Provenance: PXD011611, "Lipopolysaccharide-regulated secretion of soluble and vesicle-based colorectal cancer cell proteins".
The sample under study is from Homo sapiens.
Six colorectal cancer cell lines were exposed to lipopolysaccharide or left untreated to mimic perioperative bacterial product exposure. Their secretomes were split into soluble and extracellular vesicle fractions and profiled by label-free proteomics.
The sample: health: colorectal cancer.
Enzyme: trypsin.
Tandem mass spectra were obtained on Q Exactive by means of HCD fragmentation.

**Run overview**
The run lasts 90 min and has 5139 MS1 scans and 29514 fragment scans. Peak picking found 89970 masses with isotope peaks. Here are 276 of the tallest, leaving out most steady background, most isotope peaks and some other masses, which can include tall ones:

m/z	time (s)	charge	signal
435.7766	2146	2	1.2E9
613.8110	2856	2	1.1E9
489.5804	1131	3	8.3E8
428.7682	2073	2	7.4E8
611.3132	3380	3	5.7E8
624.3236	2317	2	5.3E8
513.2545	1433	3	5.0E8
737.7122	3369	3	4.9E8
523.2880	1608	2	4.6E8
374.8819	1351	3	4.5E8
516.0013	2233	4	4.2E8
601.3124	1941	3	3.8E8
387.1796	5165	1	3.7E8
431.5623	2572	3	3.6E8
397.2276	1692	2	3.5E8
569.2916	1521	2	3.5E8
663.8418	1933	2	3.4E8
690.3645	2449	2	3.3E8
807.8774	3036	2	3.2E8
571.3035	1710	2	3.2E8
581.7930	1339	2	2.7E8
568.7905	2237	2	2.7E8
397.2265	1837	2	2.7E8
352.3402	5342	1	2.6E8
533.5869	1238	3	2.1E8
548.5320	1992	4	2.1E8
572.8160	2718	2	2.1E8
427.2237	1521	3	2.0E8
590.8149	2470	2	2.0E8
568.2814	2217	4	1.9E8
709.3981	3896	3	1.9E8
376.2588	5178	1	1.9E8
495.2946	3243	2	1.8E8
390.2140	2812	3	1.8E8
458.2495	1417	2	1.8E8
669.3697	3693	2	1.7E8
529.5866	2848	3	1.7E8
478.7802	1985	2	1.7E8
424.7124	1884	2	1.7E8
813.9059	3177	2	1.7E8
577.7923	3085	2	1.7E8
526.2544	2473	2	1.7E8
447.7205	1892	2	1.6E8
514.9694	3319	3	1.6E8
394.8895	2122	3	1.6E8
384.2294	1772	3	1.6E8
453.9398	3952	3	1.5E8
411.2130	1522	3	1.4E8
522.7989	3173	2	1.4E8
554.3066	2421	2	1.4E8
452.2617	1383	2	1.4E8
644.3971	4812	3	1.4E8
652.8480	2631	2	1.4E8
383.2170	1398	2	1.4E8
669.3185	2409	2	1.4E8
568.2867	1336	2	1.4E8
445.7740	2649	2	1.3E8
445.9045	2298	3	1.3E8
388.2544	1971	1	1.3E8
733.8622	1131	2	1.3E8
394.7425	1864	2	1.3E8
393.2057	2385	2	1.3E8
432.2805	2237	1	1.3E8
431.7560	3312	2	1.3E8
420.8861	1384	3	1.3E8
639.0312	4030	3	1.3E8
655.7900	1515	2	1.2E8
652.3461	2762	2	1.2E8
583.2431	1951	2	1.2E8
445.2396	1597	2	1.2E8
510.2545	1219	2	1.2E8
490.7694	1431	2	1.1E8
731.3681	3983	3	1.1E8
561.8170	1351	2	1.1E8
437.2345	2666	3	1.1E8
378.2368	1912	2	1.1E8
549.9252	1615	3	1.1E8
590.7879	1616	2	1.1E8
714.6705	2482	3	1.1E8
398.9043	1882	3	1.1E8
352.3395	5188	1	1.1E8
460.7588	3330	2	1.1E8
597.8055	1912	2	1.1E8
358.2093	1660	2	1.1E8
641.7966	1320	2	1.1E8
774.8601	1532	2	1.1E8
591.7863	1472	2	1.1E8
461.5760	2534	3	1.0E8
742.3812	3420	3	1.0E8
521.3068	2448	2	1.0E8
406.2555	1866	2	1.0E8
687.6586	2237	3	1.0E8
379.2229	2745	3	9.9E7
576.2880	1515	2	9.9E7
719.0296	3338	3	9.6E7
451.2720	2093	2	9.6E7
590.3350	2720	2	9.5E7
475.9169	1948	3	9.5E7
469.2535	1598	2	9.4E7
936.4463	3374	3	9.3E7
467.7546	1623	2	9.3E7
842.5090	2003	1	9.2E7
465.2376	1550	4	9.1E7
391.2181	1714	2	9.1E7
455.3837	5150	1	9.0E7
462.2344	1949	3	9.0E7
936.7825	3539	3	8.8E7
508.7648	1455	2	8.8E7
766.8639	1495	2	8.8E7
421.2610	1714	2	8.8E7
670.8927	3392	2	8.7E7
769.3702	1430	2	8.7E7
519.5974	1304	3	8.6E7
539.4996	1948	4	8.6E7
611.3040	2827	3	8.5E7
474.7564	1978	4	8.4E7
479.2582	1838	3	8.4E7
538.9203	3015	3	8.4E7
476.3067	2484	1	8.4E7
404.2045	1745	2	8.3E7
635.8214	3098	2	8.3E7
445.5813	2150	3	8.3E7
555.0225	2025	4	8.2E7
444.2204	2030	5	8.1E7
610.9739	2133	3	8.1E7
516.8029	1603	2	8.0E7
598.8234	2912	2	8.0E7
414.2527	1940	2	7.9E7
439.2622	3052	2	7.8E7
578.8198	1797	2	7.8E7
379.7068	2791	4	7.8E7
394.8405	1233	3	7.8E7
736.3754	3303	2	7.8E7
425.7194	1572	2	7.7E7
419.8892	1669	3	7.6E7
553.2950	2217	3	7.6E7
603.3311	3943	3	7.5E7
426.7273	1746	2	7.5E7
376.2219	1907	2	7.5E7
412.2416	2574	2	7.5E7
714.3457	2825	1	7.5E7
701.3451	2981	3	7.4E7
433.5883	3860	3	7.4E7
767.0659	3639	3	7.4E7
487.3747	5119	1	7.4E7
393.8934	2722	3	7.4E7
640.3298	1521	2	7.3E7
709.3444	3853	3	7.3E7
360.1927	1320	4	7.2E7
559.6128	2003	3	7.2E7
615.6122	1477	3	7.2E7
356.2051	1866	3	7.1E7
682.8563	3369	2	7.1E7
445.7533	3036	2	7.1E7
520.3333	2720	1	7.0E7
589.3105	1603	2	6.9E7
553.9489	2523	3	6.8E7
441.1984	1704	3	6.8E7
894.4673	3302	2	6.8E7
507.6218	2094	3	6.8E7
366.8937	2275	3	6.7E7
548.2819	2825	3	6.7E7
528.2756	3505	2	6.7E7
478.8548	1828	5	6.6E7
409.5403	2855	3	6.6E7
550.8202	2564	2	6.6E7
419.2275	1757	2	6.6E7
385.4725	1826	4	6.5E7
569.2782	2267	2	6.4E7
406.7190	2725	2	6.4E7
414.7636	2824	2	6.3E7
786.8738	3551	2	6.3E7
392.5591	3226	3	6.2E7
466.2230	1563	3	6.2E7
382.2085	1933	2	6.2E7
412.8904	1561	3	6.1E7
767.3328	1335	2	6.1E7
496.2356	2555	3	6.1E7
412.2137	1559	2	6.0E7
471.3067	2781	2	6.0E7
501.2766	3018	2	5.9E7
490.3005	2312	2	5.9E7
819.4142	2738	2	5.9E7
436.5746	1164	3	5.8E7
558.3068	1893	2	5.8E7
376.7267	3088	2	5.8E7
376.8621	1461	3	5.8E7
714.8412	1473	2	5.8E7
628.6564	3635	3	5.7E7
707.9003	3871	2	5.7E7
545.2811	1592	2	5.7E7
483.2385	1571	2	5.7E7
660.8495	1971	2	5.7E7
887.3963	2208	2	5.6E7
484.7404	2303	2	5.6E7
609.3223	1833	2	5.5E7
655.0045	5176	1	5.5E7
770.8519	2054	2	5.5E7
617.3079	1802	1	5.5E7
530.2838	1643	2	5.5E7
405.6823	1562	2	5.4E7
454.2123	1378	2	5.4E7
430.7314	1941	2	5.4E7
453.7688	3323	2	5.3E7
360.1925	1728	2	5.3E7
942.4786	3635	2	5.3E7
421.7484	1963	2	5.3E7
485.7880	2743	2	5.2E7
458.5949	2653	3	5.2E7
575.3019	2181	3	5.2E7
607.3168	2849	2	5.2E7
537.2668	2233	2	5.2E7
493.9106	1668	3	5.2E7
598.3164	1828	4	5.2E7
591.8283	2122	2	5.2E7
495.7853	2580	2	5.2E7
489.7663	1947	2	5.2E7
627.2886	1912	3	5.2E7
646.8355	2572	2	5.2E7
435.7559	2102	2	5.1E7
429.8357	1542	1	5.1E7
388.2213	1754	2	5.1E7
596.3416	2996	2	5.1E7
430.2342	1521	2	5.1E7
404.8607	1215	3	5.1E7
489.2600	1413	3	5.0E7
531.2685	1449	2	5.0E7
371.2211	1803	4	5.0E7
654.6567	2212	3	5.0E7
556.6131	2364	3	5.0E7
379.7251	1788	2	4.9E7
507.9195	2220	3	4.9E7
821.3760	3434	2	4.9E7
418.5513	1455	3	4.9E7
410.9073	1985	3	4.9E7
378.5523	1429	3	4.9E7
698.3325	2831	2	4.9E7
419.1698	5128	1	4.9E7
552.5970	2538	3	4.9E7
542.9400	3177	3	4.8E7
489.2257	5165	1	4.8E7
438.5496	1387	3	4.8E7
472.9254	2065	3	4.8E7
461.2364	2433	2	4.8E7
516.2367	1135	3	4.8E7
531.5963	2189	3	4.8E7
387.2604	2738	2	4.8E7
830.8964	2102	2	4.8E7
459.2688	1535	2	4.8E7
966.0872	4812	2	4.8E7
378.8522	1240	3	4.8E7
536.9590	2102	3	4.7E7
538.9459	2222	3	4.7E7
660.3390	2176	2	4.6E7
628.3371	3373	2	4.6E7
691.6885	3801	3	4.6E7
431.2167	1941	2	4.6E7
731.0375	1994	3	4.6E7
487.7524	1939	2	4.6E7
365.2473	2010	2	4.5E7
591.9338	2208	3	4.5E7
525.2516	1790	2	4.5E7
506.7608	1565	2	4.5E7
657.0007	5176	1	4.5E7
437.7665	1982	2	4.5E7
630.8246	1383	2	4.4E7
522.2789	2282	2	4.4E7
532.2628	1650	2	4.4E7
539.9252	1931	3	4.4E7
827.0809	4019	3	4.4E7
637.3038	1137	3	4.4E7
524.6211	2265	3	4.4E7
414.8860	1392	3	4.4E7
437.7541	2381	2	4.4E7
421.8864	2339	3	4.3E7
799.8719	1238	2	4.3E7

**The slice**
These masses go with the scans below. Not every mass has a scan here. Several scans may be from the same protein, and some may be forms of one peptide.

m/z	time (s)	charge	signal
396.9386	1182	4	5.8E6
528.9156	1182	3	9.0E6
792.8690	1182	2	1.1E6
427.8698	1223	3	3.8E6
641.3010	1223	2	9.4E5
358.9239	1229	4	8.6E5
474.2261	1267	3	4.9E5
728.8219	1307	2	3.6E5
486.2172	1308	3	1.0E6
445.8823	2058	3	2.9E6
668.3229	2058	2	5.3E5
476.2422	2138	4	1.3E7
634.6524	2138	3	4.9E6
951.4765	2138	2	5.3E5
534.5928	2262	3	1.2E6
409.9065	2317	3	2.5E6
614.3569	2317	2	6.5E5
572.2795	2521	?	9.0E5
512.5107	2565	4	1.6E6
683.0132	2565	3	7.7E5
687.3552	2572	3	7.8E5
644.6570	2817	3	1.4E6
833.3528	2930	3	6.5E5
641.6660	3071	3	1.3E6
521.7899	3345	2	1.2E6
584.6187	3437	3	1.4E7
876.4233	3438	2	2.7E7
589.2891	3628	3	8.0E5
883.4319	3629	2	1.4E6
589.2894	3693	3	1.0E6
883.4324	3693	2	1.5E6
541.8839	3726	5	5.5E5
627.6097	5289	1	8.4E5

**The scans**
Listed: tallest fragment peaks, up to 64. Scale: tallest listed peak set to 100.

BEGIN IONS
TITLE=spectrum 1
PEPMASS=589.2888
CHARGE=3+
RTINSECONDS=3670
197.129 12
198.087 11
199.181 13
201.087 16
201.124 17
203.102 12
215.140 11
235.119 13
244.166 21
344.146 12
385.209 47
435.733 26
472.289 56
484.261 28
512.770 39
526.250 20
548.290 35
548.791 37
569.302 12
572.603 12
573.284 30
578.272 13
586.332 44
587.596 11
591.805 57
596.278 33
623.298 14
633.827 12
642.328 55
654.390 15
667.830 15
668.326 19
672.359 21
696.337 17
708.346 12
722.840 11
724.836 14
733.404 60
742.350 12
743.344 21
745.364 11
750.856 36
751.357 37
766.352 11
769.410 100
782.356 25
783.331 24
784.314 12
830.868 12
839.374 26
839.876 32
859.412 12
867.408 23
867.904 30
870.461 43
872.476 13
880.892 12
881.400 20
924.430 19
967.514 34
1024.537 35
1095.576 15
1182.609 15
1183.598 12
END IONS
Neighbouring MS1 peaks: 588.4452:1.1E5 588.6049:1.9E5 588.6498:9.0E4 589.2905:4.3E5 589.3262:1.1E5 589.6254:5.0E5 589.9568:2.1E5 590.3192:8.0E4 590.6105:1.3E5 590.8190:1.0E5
Match: AEE(+14.02)YEFLTPVEEAPK
Estimated confidence: 75%
Alternative assignments: AE(+14.02)EYEFLTPVEEAPK (confidence 10%)
The site of the modification is ambiguous.
Protein: Rho GDP-dissociation inhibitor 1 (ARHGDIA, P52565)
Matched peaks for the first candidate: y2+ at 244.17; y5+ at 573.28; y6+ at 672.36; y7+ at 769.41; y7++ at 385.21; y8+ at 870.46; y8++ at 435.73; b2+ at 201.09; b3+ at 344.15; int(PVEEA) at 526.25

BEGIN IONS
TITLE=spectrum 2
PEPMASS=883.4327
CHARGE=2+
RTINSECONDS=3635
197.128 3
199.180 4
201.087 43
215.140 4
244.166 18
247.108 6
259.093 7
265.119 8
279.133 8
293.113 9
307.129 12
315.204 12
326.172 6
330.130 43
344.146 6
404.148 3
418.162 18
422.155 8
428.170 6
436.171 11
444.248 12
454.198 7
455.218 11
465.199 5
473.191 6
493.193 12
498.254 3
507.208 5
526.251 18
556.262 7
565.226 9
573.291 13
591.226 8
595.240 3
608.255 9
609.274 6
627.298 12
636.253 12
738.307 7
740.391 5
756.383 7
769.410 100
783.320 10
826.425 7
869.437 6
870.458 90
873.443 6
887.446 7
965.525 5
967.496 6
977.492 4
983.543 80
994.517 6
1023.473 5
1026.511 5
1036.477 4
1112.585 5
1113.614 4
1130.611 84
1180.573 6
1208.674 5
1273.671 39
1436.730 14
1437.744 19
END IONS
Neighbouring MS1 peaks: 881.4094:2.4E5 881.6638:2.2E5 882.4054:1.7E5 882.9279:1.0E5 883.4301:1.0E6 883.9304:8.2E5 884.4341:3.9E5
Match: AEEYE(+14.02)FLTPVEEAPK
Estimated confidence: 90%
Alternative assignments: none close
Protein: Rho GDP-dissociation inhibitor 1 (ARHGDIA, P52565)
Matched peaks: y2+ at 244.17; y3+ at 315.20; y4+ at 444.25; y5+ at 573.29; y7+ at 769.41; y8+ at 870.46; y9+ at 983.54; y10+ at 1130.61; y11+ at 1273.67; y12+ at 1436.73; b2+ at 201.09; b3+ at 330.13; b4+ at 493.19; b5+ at 636.25; b6+ at 783.32; y5-NH3+ at 556.26; y9-H2O+ at 965.53; a4+ at 465.20; a5+ at 608.26; int(PV) at 197.13; int(LT) at 215.14; int(EE) at 259.09; int(EY-CO) at 265.12; int(YE(+14.02)-CO) at 279.13; int(EY) at 293.11; int(YE(+14.02)) at 307.13; int(PVE) at 326.17; int(EEY-H2O) at 404.15; int(EYE(+14.02)-H2O) at 418.16; int(EEY) at 422.16; int(EYE(+14.02)) at 436.17; int(YE(+14.02)F) at 454.20; int(PVEE) at 455.22; int(PVEEA) at 526.25; y12+ isotope at 1437.74

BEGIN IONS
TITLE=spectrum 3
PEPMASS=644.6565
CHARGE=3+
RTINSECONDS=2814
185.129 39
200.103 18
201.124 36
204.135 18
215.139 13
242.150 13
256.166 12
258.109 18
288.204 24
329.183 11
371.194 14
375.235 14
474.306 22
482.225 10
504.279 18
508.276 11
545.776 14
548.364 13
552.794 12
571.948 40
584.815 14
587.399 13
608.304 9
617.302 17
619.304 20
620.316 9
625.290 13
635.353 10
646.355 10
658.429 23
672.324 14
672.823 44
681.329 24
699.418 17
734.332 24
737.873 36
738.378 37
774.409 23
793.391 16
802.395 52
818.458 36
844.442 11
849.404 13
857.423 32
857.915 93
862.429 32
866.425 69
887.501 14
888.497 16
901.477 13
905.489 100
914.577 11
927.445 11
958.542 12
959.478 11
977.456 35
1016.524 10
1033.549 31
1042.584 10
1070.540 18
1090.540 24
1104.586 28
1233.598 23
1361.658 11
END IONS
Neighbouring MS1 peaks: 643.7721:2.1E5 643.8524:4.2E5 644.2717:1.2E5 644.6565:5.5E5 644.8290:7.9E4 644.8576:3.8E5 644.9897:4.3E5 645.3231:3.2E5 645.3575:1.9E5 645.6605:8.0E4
Match: SIQEIQE(+14.02)LDKDDESLR
Estimated confidence: 90%
Alternative assignments: none close
Protein: Rho GDP-dissociation inhibitor 1 (ARHGDIA, P52565)
Matched peaks: y2+ at 288.20; y3+ at 375.24; y4+ at 504.28; y5+ at 619.30; y6+ at 734.33; y7+ at 862.43; y8+ at 977.46; y9+ at 1090.54; y9++ at 545.78; y10+ at 1233.60; y10++ at 617.30; y11+ at 1361.66; y11++ at 681.33; y12++ at 737.87; y13++ at 802.40; y14++ at 866.43; b2+ at 201.12; b3+ at 329.18; b9+ at 1070.54; y10-H2O++ at 608.30; y11-H2O++ at 672.32; y11-NH3++ at 672.82; y13-H2O++ at 793.39; y14-H2O++ at 857.42; y14-NH3++ at 857.92; int(IQ) at 242.15; int(QE) at 258.11; int(IQE) at 371.19; y12++ isotope at 738.38

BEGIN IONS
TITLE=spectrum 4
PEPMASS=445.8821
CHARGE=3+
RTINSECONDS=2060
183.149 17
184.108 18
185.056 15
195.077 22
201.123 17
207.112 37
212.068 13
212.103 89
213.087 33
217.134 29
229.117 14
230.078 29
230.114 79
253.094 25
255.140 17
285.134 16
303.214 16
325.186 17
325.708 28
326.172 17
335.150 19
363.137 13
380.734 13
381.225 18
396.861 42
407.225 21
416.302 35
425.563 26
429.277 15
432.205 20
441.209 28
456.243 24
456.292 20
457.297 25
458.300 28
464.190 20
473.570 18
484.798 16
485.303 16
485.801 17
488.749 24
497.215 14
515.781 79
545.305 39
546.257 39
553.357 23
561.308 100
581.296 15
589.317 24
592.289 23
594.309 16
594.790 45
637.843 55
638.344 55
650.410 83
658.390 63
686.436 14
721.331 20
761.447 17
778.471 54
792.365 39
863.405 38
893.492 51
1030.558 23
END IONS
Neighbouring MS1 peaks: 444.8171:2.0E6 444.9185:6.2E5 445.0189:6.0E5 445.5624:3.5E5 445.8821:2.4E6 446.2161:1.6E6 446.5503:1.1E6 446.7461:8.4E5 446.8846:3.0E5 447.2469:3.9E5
Match: FPDLAAEKEC(+57.02)R
Estimated confidence: 99%
Alternative assignments: none close
Protein: Coiled-coil domain-containing protein 25 (CCDC25, Q86WR0)
Matched peaks: y2+ at 335.15; y3+ at 464.19; y4+ at 592.29; y5+ at 721.33; y6+ at 792.37; y7+ at 863.41; y7++ at 432.21; y8++ at 488.75; y9++ at 546.26; y10++ at 594.79; y10+++ at 396.86; a2+ at 217.13

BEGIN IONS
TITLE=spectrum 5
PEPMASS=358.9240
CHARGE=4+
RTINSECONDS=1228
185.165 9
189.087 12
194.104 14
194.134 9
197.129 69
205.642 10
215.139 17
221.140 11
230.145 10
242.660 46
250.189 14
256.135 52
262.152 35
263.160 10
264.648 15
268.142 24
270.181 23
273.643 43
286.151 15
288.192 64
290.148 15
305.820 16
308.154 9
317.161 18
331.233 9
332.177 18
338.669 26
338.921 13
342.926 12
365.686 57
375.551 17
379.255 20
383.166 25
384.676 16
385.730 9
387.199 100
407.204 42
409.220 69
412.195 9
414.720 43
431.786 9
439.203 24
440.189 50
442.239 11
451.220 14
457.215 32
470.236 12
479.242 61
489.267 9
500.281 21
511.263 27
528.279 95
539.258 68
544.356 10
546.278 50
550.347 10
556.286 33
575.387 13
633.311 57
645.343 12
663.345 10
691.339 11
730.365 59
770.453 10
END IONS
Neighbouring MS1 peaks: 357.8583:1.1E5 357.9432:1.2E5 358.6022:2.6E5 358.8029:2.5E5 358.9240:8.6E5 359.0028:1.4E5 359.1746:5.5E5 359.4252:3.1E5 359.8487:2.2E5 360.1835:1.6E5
Match: QRN(+0.98)GVM(+15.99)PSHFSR
Estimated confidence: 50%
Alternative assignments: QR(+0.98)NGVM(+15.99)PSHFSR (confidence 40%); Q(+0.98)RNGVM(+15.99)PSHFSR (confidence 5%)
The site of the modification is ambiguous.
Protein: Small ribosomal subunit protein eS19 (RPS19, P39019)
Matched peaks for the first candidate: y2+ at 262.15; y3+ at 409.22; y4+ at 546.28; y4++ at 273.64; y5+ at 633.31; y5++ at 317.16; y6+ at 730.37; y6++ at 365.69; y7++ at 439.20; b4+ at 457.22; b5+ at 556.29; y5-H2O++ at 308.15; y7-CH4SO++ at 407.20; b2-NH3+ at 268.14; b3-NH3+ at 383.17; b4-NH3+ at 440.19; b5-NH3+ at 539.26; precursor-CH4SO++++ at 342.93

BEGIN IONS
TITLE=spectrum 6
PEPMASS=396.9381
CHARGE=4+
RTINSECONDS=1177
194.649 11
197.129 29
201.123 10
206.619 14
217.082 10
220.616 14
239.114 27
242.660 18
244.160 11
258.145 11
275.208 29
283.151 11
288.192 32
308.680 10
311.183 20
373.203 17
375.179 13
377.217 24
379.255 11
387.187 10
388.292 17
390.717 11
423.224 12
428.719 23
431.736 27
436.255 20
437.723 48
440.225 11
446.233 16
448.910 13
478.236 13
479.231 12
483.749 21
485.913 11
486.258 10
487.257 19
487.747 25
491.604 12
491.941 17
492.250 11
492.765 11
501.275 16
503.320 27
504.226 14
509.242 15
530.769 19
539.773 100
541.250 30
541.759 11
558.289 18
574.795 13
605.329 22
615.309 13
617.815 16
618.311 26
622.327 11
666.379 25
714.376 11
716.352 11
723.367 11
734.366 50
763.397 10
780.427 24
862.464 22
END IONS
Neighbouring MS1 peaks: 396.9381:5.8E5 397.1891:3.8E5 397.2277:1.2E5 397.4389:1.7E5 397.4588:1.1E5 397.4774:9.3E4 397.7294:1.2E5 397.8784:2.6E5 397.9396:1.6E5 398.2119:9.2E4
Match: M(+15.99)RAEDGENYDIKK
Estimated confidence: 99%
Alternative assignments: none close
Protein: Tubulin-specific chaperone A (TBCA, O75347)
Matched peaks: y2+ at 275.21; y3+ at 388.29; y3++ at 194.65; y4+ at 503.32; y5+ at 666.38; y6+ at 780.43; y6++ at 390.72; y8++ at 483.75; b3+ at 375.18; b4+ at 504.23; y6-NH3+ at 763.40; y7-H2O++ at 446.23; b3-CH4SO+ at 311.18; b4-CH4SO+ at 440.23
Probably co-isolated: ISEKEEVTTR/3 at m/z 397.88, with b2+ at 201.12; y3+ at 377.22; y5+ at 605.33; b6+ at 716.35; y6+ at 734.37; y7+ at 862.46

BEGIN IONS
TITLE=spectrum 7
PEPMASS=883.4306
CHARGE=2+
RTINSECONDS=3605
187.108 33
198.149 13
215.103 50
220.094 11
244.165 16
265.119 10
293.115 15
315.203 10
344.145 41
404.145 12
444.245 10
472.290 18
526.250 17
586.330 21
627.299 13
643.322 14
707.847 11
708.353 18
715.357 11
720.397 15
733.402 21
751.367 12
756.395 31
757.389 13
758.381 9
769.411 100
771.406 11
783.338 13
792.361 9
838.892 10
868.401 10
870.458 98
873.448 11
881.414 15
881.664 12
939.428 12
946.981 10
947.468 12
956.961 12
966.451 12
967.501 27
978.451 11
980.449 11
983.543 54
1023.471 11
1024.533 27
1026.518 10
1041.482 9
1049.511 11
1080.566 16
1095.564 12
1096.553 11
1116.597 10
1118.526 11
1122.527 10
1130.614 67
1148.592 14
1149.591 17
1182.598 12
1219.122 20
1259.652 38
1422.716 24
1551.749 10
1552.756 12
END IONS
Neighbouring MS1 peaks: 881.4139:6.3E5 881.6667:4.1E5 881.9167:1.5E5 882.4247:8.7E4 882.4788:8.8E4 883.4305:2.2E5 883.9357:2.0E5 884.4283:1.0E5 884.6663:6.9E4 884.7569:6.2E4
Same precursor as scan 2. A modification may sit on another residue here, which would move the fragments between the two sites. Shared peaks include that scan's y2+, y3+, y4+, y7+, y8+, y9+ and y10+.
Match: AE(+14.02)EYEFLTPVEEAPK
Estimated confidence: 90%
Alternative assignments: none close
Protein: Rho GDP-dissociation inhibitor 1 (ARHGDIA, P52565)
Matched peaks: y2+ at 244.17; y3+ at 315.20; y4+ at 444.25; y7+ at 769.41; y8+ at 870.46; y9+ at 983.54; y10+ at 1130.61; y11+ at 1259.65; y12+ at 1422.72; y13+ at 1551.75; b2+ at 215.10; b3+ at 344.15; a2+ at 187.11; int(EY-CO) at 265.12; int(EY) at 293.12; int(PVEEA) at 526.25; y13+ isotope at 1552.76

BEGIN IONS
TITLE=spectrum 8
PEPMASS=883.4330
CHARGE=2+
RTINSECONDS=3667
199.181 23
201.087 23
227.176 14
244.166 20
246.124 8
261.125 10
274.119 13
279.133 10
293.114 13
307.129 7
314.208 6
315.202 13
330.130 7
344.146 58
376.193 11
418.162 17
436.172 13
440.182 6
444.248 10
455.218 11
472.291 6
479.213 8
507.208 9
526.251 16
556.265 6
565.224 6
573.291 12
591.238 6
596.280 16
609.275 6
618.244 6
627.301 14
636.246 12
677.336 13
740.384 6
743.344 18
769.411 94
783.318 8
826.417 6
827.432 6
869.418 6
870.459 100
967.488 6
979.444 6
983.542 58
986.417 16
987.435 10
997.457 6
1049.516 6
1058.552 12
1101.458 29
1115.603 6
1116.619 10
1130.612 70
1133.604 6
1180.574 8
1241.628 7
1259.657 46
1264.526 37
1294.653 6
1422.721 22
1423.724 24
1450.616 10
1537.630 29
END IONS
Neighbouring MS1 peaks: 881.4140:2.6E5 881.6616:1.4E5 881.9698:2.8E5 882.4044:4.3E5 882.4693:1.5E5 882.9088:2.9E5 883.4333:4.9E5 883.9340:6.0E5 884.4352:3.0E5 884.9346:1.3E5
The same precursor as scan 2. A modification may sit on another residue here, which would move the fragments between the two sites. The peaks in common include that scan's y2+, y3+, y4+, y5+, y7+, y8+, y9+ and y10+.
Match: AEE(+14.02)YEFLTPVEEAPK
Estimated confidence: 90%
Alternative assignments: none close
Protein: Rho GDP-dissociation inhibitor 1 (ARHGDIA, P52565)
Matched peaks: y2+ at 244.17; y3+ at 315.20; y4+ at 444.25; y5+ at 573.29; y7+ at 769.41; y8+ at 870.46; y9+ at 983.54; y10+ at 1130.61; y11+ at 1259.66; y12+ at 1422.72; b2+ at 201.09; b3+ at 344.15; b4+ at 507.21; b5+ at 636.25; b6+ at 783.32; b8+ at 997.46; y5-NH3+ at 556.27; y11-H2O+ at 1241.63; b5-H2O+ at 618.24; b8-H2O+ at 979.44; a4+ at 479.21; int(E(+14.02)Y-CO) at 279.13; int(YE) at 293.11; int(E(+14.02)Y) at 307.13; int(EEA) at 330.13; int(EE(+14.02)Y-H2O) at 418.16; int(EE(+14.02)Y) at 436.17; int(YEF) at 440.18; int(PVEE) at 455.22; int(PVEEA) at 526.25; y12+ isotope at 1423.72

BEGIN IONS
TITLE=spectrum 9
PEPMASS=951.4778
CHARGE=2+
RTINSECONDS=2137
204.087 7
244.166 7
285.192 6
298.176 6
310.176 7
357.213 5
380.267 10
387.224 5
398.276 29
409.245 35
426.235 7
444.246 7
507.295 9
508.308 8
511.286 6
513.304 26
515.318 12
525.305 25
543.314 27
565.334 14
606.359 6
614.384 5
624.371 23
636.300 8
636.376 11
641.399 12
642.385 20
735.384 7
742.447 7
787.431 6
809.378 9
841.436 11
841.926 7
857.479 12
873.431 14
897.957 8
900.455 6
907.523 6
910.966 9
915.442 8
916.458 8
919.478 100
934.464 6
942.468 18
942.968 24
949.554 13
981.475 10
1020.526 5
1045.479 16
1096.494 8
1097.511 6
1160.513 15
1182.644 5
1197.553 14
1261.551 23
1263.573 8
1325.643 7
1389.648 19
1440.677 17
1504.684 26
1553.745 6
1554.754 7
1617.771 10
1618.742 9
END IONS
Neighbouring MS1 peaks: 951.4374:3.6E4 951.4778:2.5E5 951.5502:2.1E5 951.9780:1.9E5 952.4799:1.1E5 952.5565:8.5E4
Match: GVKIDKTDYM(+15.99)VGSYGPR
Estimated confidence: 99%
Alternative assignments: none close
Protein: Rho GDP-dissociation inhibitor 1 (ARHGDIA, P52565)
Matched peaks: y7+ at 735.38; y9+ at 1045.48; y10+ at 1160.51; y11+ at 1261.55; y12+ at 1389.65; y13+ at 1504.68; y14+ at 1617.77; y14++ at 809.38; y15++ at 873.43; b3+ at 285.19; b4+ at 398.28; b5+ at 513.30; b6+ at 641.40; b7+ at 742.45; b8+ at 857.48; b9+ at 1020.53; y9-CH4SO+ at 981.48; y11-CH4SO+ at 1197.55; y12-CH4SO+ at 1325.64; y13-CH4SO+ at 1440.68; y15-CH4SO++ at 841.44; b4-H2O+ at 380.27; b6-NH3+ at 624.37; precursor-CH4SO++ at 919.48; precursor-H2O++ at 942.47; precursor-NH3++ at 942.97; int(KID) at 357.21

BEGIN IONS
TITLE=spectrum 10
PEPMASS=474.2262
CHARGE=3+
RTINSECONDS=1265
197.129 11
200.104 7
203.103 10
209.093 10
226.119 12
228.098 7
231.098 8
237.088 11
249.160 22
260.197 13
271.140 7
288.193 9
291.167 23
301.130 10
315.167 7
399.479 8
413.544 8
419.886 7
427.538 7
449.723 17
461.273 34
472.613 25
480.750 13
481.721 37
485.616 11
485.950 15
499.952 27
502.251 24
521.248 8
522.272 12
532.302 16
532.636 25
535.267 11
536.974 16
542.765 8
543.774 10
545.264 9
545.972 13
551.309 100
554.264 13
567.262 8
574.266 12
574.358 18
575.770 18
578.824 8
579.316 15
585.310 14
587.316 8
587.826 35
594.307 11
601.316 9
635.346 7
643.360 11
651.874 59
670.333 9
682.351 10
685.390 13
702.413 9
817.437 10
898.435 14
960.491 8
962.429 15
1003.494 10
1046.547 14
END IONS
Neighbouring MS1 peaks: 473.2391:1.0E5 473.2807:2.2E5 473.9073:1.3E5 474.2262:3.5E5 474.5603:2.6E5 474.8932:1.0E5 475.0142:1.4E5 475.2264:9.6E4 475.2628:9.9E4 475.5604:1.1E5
Match: NGVM(+15.99)PSHFSR(+0.98)GSK
Estimated confidence: 40%
Alternative assignments: none close
Protein: Small ribosomal subunit protein eS19 (RPS19, P39019), if the peptide is right
Matched peaks: y3+ at 291.17; y6+ at 682.35; y9+ at 1003.49; y9++ at 502.25; y10++ at 575.77; b3+ at 271.14; y10-CH4SO++ at 543.77

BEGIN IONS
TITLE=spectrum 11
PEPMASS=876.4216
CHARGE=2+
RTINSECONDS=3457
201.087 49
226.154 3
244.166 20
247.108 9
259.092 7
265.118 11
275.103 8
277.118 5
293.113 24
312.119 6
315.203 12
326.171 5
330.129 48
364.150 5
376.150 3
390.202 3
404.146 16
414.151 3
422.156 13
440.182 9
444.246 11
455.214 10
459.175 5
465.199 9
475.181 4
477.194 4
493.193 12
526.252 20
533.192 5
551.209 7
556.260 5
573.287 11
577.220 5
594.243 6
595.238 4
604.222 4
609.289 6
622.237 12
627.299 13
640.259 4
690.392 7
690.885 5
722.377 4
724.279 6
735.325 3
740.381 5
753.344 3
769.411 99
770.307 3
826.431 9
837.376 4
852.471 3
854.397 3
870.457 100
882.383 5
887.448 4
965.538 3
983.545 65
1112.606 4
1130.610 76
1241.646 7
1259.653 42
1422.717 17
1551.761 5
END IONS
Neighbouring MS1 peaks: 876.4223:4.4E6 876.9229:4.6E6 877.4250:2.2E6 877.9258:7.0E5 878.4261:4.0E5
Relative to scan 7, this peptide measures about 14.02 Da lighter. Shared peaks include scan 7's y4+, y7+, y8+, y9+, y10+, y11+, y12+ and y13+. Shifted by that mass: that scan's b2+ to 201.09, b3+ to 330.13.
Match: AEEYEFLTPVEEAPK
Estimated confidence: 99%
Alternative assignments: none close
Protein: Rho GDP-dissociation inhibitor 1 (ARHGDIA, P52565)
Matched peaks: y2+ at 244.17; y3+ at 315.20; y4+ at 444.25; y5+ at 573.29; y7+ at 769.41; y8+ at 870.46; y9+ at 983.55; y10+ at 1130.61; y11+ at 1259.65; y12+ at 1422.72; y13+ at 1551.76; b2+ at 201.09; b3+ at 330.13; b4+ at 493.19; b5+ at 622.24; b7+ at 882.38; y2-H2O+ at 226.15; y5-NH3+ at 556.26; y9-H2O+ at 965.54; y10-H2O+ at 1112.61; y11-H2O+ at 1241.65; b3-H2O+ at 312.12; b4-H2O+ at 475.18; b5-H2O+ at 604.22; a4+ at 465.20; a5+ at 594.24; a7+ at 854.40; int(EE) at 259.09; int(EY-CO) at 265.12; int(EY-H2O) at 275.10; int(EF) at 277.12; int(EY) at 293.11; int(PVE) at 326.17; int(EFL) at 390.20; int(EEY-H2O) at 404.15; int(EEY) at 422.16; int(YEF) at 440.18; int(PVEE) at 455.21; int(PVEEA) at 526.25

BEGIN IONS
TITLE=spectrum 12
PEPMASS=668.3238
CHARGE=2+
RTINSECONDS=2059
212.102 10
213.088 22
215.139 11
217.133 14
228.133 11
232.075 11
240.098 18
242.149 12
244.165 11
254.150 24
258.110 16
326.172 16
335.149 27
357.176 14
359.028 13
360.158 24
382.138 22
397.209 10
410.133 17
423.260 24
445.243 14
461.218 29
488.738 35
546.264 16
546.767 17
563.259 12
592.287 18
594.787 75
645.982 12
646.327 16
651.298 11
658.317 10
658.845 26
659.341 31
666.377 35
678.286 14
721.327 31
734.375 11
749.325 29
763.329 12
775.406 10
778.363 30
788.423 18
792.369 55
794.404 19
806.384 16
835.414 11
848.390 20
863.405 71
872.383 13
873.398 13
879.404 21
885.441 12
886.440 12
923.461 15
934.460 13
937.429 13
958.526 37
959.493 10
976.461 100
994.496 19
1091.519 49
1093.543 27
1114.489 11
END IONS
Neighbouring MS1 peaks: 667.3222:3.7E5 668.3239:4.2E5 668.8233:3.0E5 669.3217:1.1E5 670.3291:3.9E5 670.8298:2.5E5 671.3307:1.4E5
Same neutral mass as scan 4, at another charge and at about the same time. The peaks in common include that scan's y2+, y4+, y5+, y6+, y7+, y9++ and y10++.
Match: FPDLAAEKEC(+57.02)R
Estimated confidence: 99%
Alternative assignments: none close
Protein: Coiled-coil domain-containing protein 25 (CCDC25, Q86WR0)
Matched peaks: y2+ at 335.15; y4+ at 592.29; y5+ at 721.33; y6+ at 792.37; y7+ at 863.41; y9+ at 1091.52; y9++ at 546.26; y10++ at 594.79; b3+ at 360.16; a2+ at 217.13; int(PDL) at 326.17; int(PDLA) at 397.21; y9++ isotope at 546.77

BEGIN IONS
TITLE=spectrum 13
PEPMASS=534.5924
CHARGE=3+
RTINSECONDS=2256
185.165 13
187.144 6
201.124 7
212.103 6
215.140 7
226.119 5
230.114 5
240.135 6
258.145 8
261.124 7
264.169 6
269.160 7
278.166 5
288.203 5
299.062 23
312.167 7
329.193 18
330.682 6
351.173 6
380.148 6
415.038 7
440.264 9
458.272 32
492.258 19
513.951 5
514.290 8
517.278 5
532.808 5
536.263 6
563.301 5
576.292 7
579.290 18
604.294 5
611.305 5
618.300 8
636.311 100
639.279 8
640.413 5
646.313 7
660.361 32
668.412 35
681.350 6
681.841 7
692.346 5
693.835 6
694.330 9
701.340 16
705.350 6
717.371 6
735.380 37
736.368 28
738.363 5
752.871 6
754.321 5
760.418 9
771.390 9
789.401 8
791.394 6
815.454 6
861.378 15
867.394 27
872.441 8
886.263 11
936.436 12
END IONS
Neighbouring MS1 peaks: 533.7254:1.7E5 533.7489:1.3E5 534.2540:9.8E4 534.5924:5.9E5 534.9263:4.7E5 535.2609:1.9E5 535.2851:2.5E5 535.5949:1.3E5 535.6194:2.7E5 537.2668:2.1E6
Match: IDKTDYMVGSYGPR
Estimated confidence: 90%
Alternative assignments: none close
Protein: Rho GDP-dissociation inhibitor 1 (ARHGDIA, P52565)
Matched peaks: y3+ at 329.19; y4+ at 492.26; y5+ at 579.29; y6+ at 636.31; y7+ at 735.38; b7+ at 867.39; y3-NH3+ at 312.17; y6-H2O+ at 618.30; y7-H2O+ at 717.37; a2+ at 201.12; int(TDY) at 380.15

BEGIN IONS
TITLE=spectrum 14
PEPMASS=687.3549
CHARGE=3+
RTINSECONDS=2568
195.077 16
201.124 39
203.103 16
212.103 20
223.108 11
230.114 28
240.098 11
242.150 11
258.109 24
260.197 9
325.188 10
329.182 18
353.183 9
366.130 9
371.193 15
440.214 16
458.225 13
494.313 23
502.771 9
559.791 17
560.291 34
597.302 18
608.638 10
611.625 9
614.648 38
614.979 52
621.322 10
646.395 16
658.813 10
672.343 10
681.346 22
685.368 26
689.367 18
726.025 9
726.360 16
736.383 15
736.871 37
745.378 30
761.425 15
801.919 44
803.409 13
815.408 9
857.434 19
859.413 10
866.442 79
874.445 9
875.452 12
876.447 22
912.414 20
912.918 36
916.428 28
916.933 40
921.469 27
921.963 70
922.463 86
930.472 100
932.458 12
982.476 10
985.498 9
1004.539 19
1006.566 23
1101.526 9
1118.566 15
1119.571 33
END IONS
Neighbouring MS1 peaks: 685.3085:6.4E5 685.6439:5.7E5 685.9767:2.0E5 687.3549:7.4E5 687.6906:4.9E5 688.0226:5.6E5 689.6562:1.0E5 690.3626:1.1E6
Relative to scan 3, the neutral mass is about 128.10 Da heavier. Recurring here: scan 3's b2+ and b3+. Shifted by that mass, divided by the ion's charge: scan 3's y10++ to 681.35 (y11++ here), y11++ to 745.38 (y12++ here), y12++ to 801.92 (y13++ here), y13++ to 866.44 (y14++ here), y14++ to 930.47 (y15++ here).
Match: SIQEIQELDKDDE(+14.02)SLRK
Estimated confidence: 70%
Alternative assignments: SIQEIQELDKDDESLR(+14.02)K (confidence 15%)
The site of the modification is ambiguous.
Protein: Rho GDP-dissociation inhibitor 1 (ARHGDIA, P52565)
Matched peaks for the first candidate: y5+ at 646.40; y6+ at 761.43; y7+ at 876.45; y8+ at 1004.54; y8++ at 502.77; y9+ at 1119.57; y9++ at 560.29; y11++ at 681.35; y12++ at 745.38; y13++ at 801.92; y14++ at 866.44; y15++ at 930.47; b2+ at 201.12; b3+ at 329.18; b4+ at 458.23; y7-NH3+ at 859.41; y11-H2O++ at 672.34; y12-H2O++ at 736.38; y12-NH3++ at 736.87; y14-H2O++ at 857.43; y15-H2O++ at 921.47; y15-NH3++ at 921.96; b4-H2O+ at 440.21; int(QE-CO) at 230.11; int(QE-H2O) at 240.10; int(IQ) at 242.15; int(QE) at 258.11; int(IQE-H2O) at 353.18; int(IQE) at 371.19; y15-NH3++ isotope at 922.46

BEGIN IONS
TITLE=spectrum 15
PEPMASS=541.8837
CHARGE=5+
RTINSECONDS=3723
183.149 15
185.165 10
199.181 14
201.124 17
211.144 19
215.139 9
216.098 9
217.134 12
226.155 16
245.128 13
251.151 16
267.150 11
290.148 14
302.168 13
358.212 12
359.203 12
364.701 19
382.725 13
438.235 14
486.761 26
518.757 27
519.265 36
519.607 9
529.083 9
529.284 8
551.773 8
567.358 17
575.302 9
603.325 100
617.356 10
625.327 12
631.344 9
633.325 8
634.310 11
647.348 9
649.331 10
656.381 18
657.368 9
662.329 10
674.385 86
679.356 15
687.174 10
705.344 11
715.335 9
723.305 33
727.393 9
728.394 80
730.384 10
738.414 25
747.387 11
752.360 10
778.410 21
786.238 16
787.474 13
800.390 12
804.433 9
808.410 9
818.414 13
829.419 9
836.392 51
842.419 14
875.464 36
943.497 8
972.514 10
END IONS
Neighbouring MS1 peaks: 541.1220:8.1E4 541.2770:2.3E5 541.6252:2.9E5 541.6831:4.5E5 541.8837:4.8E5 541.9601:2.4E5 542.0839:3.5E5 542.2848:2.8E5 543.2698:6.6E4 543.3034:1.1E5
Match: LHKGENIEDIPKEVLM(+15.99)DC(+57.02)AHLVK selected as M+1
Estimated confidence: 90%
Alternative assignments: none close
Protein: Coiled-coil domain-containing protein 25 (CCDC25, Q86WR0)
Matched peaks: y5+ at 567.36; y6+ at 727.39; y7+ at 842.42; y9++ at 551.77; y13++ at 778.41; y13+++ at 519.27; b2+ at 251.15; b6+ at 679.36; b9++ at 518.76; b10++ at 575.30; b6-NH3+ at 662.33; y6+ isotope at 728.39

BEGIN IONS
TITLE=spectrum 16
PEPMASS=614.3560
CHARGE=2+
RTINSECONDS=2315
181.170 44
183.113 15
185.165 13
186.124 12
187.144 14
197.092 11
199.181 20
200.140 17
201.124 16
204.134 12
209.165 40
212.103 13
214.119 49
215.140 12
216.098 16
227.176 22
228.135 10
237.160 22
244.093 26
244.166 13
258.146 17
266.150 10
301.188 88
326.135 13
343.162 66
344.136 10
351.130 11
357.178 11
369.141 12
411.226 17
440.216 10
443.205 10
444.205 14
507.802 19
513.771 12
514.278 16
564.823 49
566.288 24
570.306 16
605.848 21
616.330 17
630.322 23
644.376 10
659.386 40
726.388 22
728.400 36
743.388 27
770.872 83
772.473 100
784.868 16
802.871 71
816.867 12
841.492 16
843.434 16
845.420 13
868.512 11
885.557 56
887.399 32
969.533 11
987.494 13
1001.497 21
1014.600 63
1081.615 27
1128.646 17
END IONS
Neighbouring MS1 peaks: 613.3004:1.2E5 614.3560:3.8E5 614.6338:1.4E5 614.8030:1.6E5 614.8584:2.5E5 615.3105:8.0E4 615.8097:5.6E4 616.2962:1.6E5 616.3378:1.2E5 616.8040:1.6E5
Match: VNEILNRLEK
Estimated confidence: 99%
Alternative assignments: none close
Protein: Coiled-coil domain-containing protein 25 (CCDC25, Q86WR0)
Matched peaks: y5+ at 659.39; y6+ at 772.47; y7+ at 885.56; y8+ at 1014.60; y8++ at 507.80; y9+ at 1128.65; y9++ at 564.82; b2+ at 214.12; b3+ at 343.16; b9+ at 1081.62; y2-H2O+ at 258.15; b2-NH3+ at 197.09; b3-NH3+ at 326.14; a2+ at 186.12; precursor-NH3++ at 605.85; int(NEI) at 357.18

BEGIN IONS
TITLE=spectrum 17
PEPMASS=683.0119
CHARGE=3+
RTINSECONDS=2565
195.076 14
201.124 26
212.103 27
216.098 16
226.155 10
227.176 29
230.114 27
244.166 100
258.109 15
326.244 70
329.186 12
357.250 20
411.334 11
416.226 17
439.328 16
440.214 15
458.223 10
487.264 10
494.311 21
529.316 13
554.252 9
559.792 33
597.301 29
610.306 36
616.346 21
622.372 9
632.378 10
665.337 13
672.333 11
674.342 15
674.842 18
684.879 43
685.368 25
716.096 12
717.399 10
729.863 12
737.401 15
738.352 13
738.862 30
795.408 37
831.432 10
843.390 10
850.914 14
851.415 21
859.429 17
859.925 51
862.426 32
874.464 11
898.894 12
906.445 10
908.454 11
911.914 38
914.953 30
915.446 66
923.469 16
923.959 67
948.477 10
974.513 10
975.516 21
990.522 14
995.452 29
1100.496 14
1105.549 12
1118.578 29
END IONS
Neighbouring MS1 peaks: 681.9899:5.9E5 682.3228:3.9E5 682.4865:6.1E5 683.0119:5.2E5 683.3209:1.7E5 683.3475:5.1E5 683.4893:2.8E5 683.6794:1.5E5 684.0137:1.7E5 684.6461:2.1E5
Compared with scan 3, this peptide measures about 115.07 Da heavier. Recurring here: scan 3's b2+ and b3+. Shifted by that mass, divided by the ion's charge: scan 3's y11++ to 738.86 (y12++ here), y12++ to 795.41 (y13++ here), y13++ to 859.93 (y14++ here), y14++ to 923.96 (y15++ here).
Match: SIQEIQ(+0.98)ELDKDDESLRK
Estimated confidence: 95%
Alternative assignments: none close
Protein: Rho GDP-dissociation inhibitor 1 (ARHGDIA, P52565)
Matched peaks: y5+ at 632.38; y7+ at 862.43; y8+ at 990.52; y9+ at 1105.55; y11++ at 674.34; y12++ at 738.86; y13++ at 795.41; y14++ at 859.93; y15++ at 923.96; b2+ at 201.12; b3+ at 329.19; b4+ at 458.22; y11-H2O++ at 665.34; y12-H2O++ at 729.86; y14-H2O++ at 850.91; y14-NH3++ at 851.42; y15-H2O++ at 914.95; y15-NH3++ at 915.45; b4-H2O+ at 440.21; y11++ isotope at 674.84

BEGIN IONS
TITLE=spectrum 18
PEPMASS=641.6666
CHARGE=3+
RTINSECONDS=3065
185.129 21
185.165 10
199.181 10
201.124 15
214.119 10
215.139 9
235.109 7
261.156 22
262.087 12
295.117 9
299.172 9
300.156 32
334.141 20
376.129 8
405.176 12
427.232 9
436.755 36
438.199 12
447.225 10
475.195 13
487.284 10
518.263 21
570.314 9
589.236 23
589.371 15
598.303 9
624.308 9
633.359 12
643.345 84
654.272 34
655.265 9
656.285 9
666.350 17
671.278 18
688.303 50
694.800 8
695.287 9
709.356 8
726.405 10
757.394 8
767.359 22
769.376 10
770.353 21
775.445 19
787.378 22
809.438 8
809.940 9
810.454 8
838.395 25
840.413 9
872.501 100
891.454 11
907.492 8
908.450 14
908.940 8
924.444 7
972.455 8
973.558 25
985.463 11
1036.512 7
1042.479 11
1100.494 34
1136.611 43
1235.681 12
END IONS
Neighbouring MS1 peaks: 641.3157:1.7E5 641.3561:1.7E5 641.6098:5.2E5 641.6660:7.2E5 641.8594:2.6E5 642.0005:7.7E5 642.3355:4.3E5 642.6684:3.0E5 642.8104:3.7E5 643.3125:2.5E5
Match: M(+15.99)NNVNVVYTPWSNLKK
Estimated confidence: 99%
Alternative assignments: none close
Protein: Coiled-coil domain-containing protein 25 (CCDC25, Q86WR0)
Matched peaks: y5+ at 589.37; y6+ at 775.45; y7+ at 872.50; y7++ at 436.76; y8+ at 973.56; y8++ at 487.28; y9+ at 1136.61; y10+ at 1235.68; b2+ at 262.09; b3+ at 376.13; b4+ at 475.20; b5+ at 589.24; b6+ at 688.30; b7+ at 787.38; b6-CH4SO+ at 624.31; b6-NH3+ at 671.28; b7-H2O+ at 769.38; b7-NH3+ at 770.35; int(NVNV) at 427.23; int(PWSNL) at 598.30

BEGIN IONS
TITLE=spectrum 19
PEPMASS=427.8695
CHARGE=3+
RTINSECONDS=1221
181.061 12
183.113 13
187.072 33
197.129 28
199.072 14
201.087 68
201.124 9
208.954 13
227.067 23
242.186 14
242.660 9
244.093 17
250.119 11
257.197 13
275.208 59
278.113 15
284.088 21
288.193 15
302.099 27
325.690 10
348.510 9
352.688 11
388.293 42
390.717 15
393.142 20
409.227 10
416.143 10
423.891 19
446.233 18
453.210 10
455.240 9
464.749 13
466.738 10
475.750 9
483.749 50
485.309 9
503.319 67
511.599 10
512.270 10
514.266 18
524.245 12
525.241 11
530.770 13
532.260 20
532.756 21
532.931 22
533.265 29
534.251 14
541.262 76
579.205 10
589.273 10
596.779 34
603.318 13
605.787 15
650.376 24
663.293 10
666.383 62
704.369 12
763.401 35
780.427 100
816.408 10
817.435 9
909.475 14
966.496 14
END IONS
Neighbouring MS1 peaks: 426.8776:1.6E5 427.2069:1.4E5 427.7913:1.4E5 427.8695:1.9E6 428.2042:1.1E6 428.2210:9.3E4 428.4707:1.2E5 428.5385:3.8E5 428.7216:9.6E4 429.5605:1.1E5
Compared with scan 6, this peptide measures about 303.14 Da lighter. Recurring here: scan 6's y2+, y3+, y4+, y5+, y6+, y6++ and y8++. Shifted by that mass: that scan's b4+ to 201.09 (b2+ here).
Match: AEDGENYDIKK
Estimated confidence: 99%
Alternative assignments: none close
Protein: Tubulin-specific chaperone A (TBCA, O75347)
Matched peaks: y2+ at 275.21; y3+ at 388.29; y4+ at 503.32; y5+ at 666.38; y6+ at 780.43; y6++ at 390.72; y7+ at 909.48; y7++ at 455.24; y8+ at 966.50; y8++ at 483.75; y9++ at 541.26; y10++ at 605.79; b2+ at 201.09; y2-H2O+ at 257.20; y4-H2O+ at 485.31; y6-NH3+ at 763.40; y7-H2O++ at 446.23; y9-H2O++ at 532.26; y10-H2O++ at 596.78; int(GE) at 187.07; int(IK) at 242.19; int(EN) at 244.09; int(NY-CO) at 250.12; int(NY) at 278.11; int(EDG-H2O) at 284.09; int(EDG) at 302.10; int(NYD) at 393.14; int(DGEN) at 416.14; y9-H2O++ isotope at 532.76

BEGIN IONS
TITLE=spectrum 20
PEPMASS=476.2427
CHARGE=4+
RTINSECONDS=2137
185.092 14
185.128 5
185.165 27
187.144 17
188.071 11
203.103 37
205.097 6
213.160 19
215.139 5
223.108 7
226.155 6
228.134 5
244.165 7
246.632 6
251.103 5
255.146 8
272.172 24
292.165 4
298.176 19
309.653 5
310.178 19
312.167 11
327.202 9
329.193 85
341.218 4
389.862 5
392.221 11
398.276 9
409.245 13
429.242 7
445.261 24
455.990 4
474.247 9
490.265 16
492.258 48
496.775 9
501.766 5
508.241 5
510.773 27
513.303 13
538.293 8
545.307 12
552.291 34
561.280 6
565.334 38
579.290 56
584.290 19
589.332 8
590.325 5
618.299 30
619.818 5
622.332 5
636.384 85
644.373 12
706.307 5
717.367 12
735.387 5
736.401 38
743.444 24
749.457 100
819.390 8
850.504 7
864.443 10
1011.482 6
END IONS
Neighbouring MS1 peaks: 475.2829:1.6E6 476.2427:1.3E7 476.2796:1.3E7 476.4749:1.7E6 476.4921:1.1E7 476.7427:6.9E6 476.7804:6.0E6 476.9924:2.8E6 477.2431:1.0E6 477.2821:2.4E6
The same neutral mass as scan 9, in a different charge state and at about the same time. Recurring here: scan 9's b4+, b5+ and y7+.
Match: GVKIDKTDYM(+15.99)VGSYGPR
Estimated confidence: 99%
Alternative assignments: none close
Protein: Rho GDP-dissociation inhibitor 1 (ARHGDIA, P52565)
Matched peaks: y2+ at 272.17; y3+ at 329.19; y4+ at 492.26; y4++ at 246.63; y5+ at 579.29; y7+ at 735.39; b4+ at 398.28; b5+ at 513.30; b8++ at 429.24; b9++ at 510.77; b10++ at 584.29; b10+++ at 389.86; y2-NH3+ at 255.15; y3-NH3+ at 312.17; y4-H2O+ at 474.25; y5-H2O+ at 561.28; y6-H2O+ at 618.30; y6-H2O++ at 309.65; y7-H2O+ at 717.37; b9-H2O++ at 501.77; int(KTDY) at 508.24

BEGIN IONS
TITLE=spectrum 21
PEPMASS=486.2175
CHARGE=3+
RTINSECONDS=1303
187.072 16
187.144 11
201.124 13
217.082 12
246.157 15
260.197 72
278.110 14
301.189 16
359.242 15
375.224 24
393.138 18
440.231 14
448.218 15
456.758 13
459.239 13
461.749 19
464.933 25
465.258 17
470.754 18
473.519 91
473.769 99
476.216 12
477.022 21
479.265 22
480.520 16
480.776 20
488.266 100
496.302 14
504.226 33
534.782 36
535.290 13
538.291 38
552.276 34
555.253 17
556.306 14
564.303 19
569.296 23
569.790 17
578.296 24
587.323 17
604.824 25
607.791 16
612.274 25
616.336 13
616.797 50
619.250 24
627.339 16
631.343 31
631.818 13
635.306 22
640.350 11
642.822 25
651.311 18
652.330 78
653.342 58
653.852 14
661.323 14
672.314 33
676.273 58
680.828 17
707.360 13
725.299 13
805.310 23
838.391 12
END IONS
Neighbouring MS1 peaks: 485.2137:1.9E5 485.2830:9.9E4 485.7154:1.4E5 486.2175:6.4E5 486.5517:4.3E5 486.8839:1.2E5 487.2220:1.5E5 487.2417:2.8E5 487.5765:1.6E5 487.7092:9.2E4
Compared with scan 6, the neutral mass is about 128.09 Da lighter. Shared peaks include that scan's b4+. Moved by the same mass: that scan's y3+ to 260.20 (y2+ here), y4+ to 375.22 (y3+ here), y5+ to 538.29 (y4+ here), y6+ to 652.33 (y5+ here).
Match: M(+15.99)RAEDGENYDIK
Estimated confidence: 99%
Alternative assignments: none close
Protein: Tubulin-specific chaperone A (TBCA, O75347)
Matched peaks: y2+ at 260.20; y3+ at 375.22; y4+ at 538.29; y5+ at 652.33; y7+ at 838.39; b4+ at 504.23; b5+ at 619.25; b6+ at 676.27; b7+ at 805.31; y5-NH3+ at 635.31; b5-CH4SO+ at 555.25; b6-CH4SO+ at 612.27; int(NYD) at 393.14

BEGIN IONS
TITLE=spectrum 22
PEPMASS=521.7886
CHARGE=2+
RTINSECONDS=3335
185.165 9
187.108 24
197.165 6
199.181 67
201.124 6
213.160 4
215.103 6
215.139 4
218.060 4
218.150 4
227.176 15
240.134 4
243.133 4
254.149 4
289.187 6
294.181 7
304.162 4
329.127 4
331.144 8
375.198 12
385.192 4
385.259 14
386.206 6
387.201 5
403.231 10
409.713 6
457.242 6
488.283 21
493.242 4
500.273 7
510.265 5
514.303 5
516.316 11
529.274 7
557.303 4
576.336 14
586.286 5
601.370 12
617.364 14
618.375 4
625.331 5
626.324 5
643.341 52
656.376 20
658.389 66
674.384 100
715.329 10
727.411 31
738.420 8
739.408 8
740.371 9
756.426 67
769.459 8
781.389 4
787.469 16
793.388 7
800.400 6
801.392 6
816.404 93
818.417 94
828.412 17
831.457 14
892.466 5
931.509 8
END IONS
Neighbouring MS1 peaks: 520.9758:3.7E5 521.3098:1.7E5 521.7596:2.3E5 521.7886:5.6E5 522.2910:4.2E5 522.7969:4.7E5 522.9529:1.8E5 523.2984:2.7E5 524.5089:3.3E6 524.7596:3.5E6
Match: LLC(+57.02)KFSFK
Estimated confidence: 60%
Alternative assignments: none close
Protein: Putative EGF-like and EMI domain-containing protein 1 (EGFEM1P, Q0D2K5), if the peptide is right
Matched peaks: y2+ at 294.18; y5+ at 656.38; y6+ at 816.40; b2+ at 227.18; b3+ at 387.20; b6++ at 375.20; y4-H2O+ at 510.27; a2+ at 199.18
Probably co-isolated: DVIEEYFK/2 at m/z 521.76, with b2+ at 215.10; y3+ at 457.24; y4+ at 586.29; y5+ at 715.33; y6+ at 828.41

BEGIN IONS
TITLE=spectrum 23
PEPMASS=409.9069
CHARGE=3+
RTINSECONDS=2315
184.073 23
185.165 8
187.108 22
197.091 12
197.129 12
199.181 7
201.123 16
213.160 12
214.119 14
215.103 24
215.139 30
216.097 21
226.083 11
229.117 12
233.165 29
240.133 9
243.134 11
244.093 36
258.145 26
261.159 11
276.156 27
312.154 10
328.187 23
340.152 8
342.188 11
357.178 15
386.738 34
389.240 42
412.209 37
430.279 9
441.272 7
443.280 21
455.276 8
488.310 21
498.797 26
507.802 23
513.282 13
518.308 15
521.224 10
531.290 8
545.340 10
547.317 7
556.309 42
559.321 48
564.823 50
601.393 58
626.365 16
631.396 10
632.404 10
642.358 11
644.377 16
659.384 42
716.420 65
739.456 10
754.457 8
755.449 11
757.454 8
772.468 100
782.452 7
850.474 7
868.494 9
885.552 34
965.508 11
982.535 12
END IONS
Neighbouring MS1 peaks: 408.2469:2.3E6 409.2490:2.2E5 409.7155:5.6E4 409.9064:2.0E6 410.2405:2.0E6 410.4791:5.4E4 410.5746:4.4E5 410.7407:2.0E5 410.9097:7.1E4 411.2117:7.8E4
The same neutral mass as scan 16, at another charge and at about the same time. The peaks in common include that scan's b2+, y5+, y6+, y7+, y8++ and y9++.
Match: VNEILNRLEK
Estimated confidence: 99%
Alternative assignments: none close
Protein: Coiled-coil domain-containing protein 25 (CCDC25, Q86WR0)
Matched peaks: y2+ at 276.16; y3+ at 389.24; y4+ at 545.34; y5+ at 659.38; y6+ at 772.47; y6++ at 386.74; y7+ at 885.55; y7++ at 443.28; y8++ at 507.80; y9++ at 564.82; b2+ at 214.12; y2-H2O+ at 258.15; y5-NH3+ at 642.36; y6-H2O+ at 754.46; y8-H2O++ at 498.80; y9-NH3++ at 556.31; b2-NH3+ at 197.09; int(EI-CO) at 215.14; int(NE-CO) at 216.10; int(NE-H2O) at 226.08; int(EI) at 243.13; int(NE) at 244.09; int(NEI) at 357.18; int(NRLE) at 513.28

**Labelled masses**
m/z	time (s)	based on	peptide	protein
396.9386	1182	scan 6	M(+15.99)RAEDGENYDIKK	TBCA
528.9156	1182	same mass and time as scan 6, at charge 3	M(+15.99)RAEDGENYDIKK	TBCA
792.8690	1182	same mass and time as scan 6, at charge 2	M(+15.99)RAEDGENYDIKK	TBCA
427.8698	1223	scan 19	AEDGENYDIKK	TBCA
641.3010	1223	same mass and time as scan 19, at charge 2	AEDGENYDIKK	TBCA
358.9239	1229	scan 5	QRN(+0.98)GVM(+15.99)PSHFSR (site uncertain)	RPS19
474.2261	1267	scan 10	NGVM(+15.99)PSHFSR(+0.98)GSK (only a guess)	RPS19, if the peptide is right
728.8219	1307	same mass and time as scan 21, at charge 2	M(+15.99)RAEDGENYDIK	TBCA
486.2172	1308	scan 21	M(+15.99)RAEDGENYDIK	TBCA
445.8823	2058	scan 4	FPDLAAEKEC(+57.02)R	CCDC25
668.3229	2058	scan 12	FPDLAAEKEC(+57.02)R	CCDC25
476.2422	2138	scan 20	GVKIDKTDYM(+15.99)VGSYGPR	ARHGDIA
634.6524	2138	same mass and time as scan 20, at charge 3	GVKIDKTDYM(+15.99)VGSYGPR	ARHGDIA
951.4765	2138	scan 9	GVKIDKTDYM(+15.99)VGSYGPR	ARHGDIA
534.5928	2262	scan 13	IDKTDYMVGSYGPR	ARHGDIA
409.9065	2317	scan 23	VNEILNRLEK	CCDC25
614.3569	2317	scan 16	VNEILNRLEK	CCDC25
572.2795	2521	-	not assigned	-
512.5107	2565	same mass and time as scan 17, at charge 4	SIQEIQ(+0.98)ELDKDDESLRK	ARHGDIA
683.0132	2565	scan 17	SIQEIQ(+0.98)ELDKDDESLRK	ARHGDIA
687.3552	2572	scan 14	SIQEIQELDKDDE(+14.02)SLRK (site uncertain)	ARHGDIA
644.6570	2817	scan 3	SIQEIQE(+14.02)LDKDDESLR	ARHGDIA
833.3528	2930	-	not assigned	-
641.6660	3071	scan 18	M(+15.99)NNVNVVYTPWSNLKK	CCDC25
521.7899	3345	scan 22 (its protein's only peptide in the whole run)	LLC(+57.02)KFSFK (uncertain)	EGFEM1P, if the peptide is right (rests on one peptide)
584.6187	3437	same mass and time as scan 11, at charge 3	AEEYEFLTPVEEAPK	ARHGDIA
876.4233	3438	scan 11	AEEYEFLTPVEEAPK	ARHGDIA
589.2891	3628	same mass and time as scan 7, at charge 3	AE(+14.02)EYEFLTPVEEAPK	ARHGDIA
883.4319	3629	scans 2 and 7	AEEYE(+14.02)FLTPVEEAPK	ARHGDIA
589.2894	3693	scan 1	AEE(+14.02)YEFLTPVEEAPK (site uncertain)	ARHGDIA
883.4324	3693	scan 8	AEE(+14.02)YEFLTPVEEAPK	ARHGDIA
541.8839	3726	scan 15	LHKGENIEDIPKEVLM(+15.99)DC(+57.02)AHLVK selected as M+1	CCDC25
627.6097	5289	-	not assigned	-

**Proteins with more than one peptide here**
- Scans 1, 2, 3, 7, 8, 9, 11, 13, 14, 17 and 20: 5 peptides of Rho GDP-dissociation inhibitor 1 (ARHGDIA, P52565). These scans cover residues 34-50 and 136-167 of its 204 residues.
- Scans 4, 12, 15, 16, 18 and 23: 4 peptides of Coiled-coil domain-containing protein 25 (CCDC25, Q86WR0). These scans cover residues 54-76, 85-100, 126-135 and 141-151 of its 208 residues.
- Scans 6, 19 and 21: 3 peptides of Tubulin-specific chaperone A (TBCA, O75347). These scans cover residues 40-52 of its 108 residues.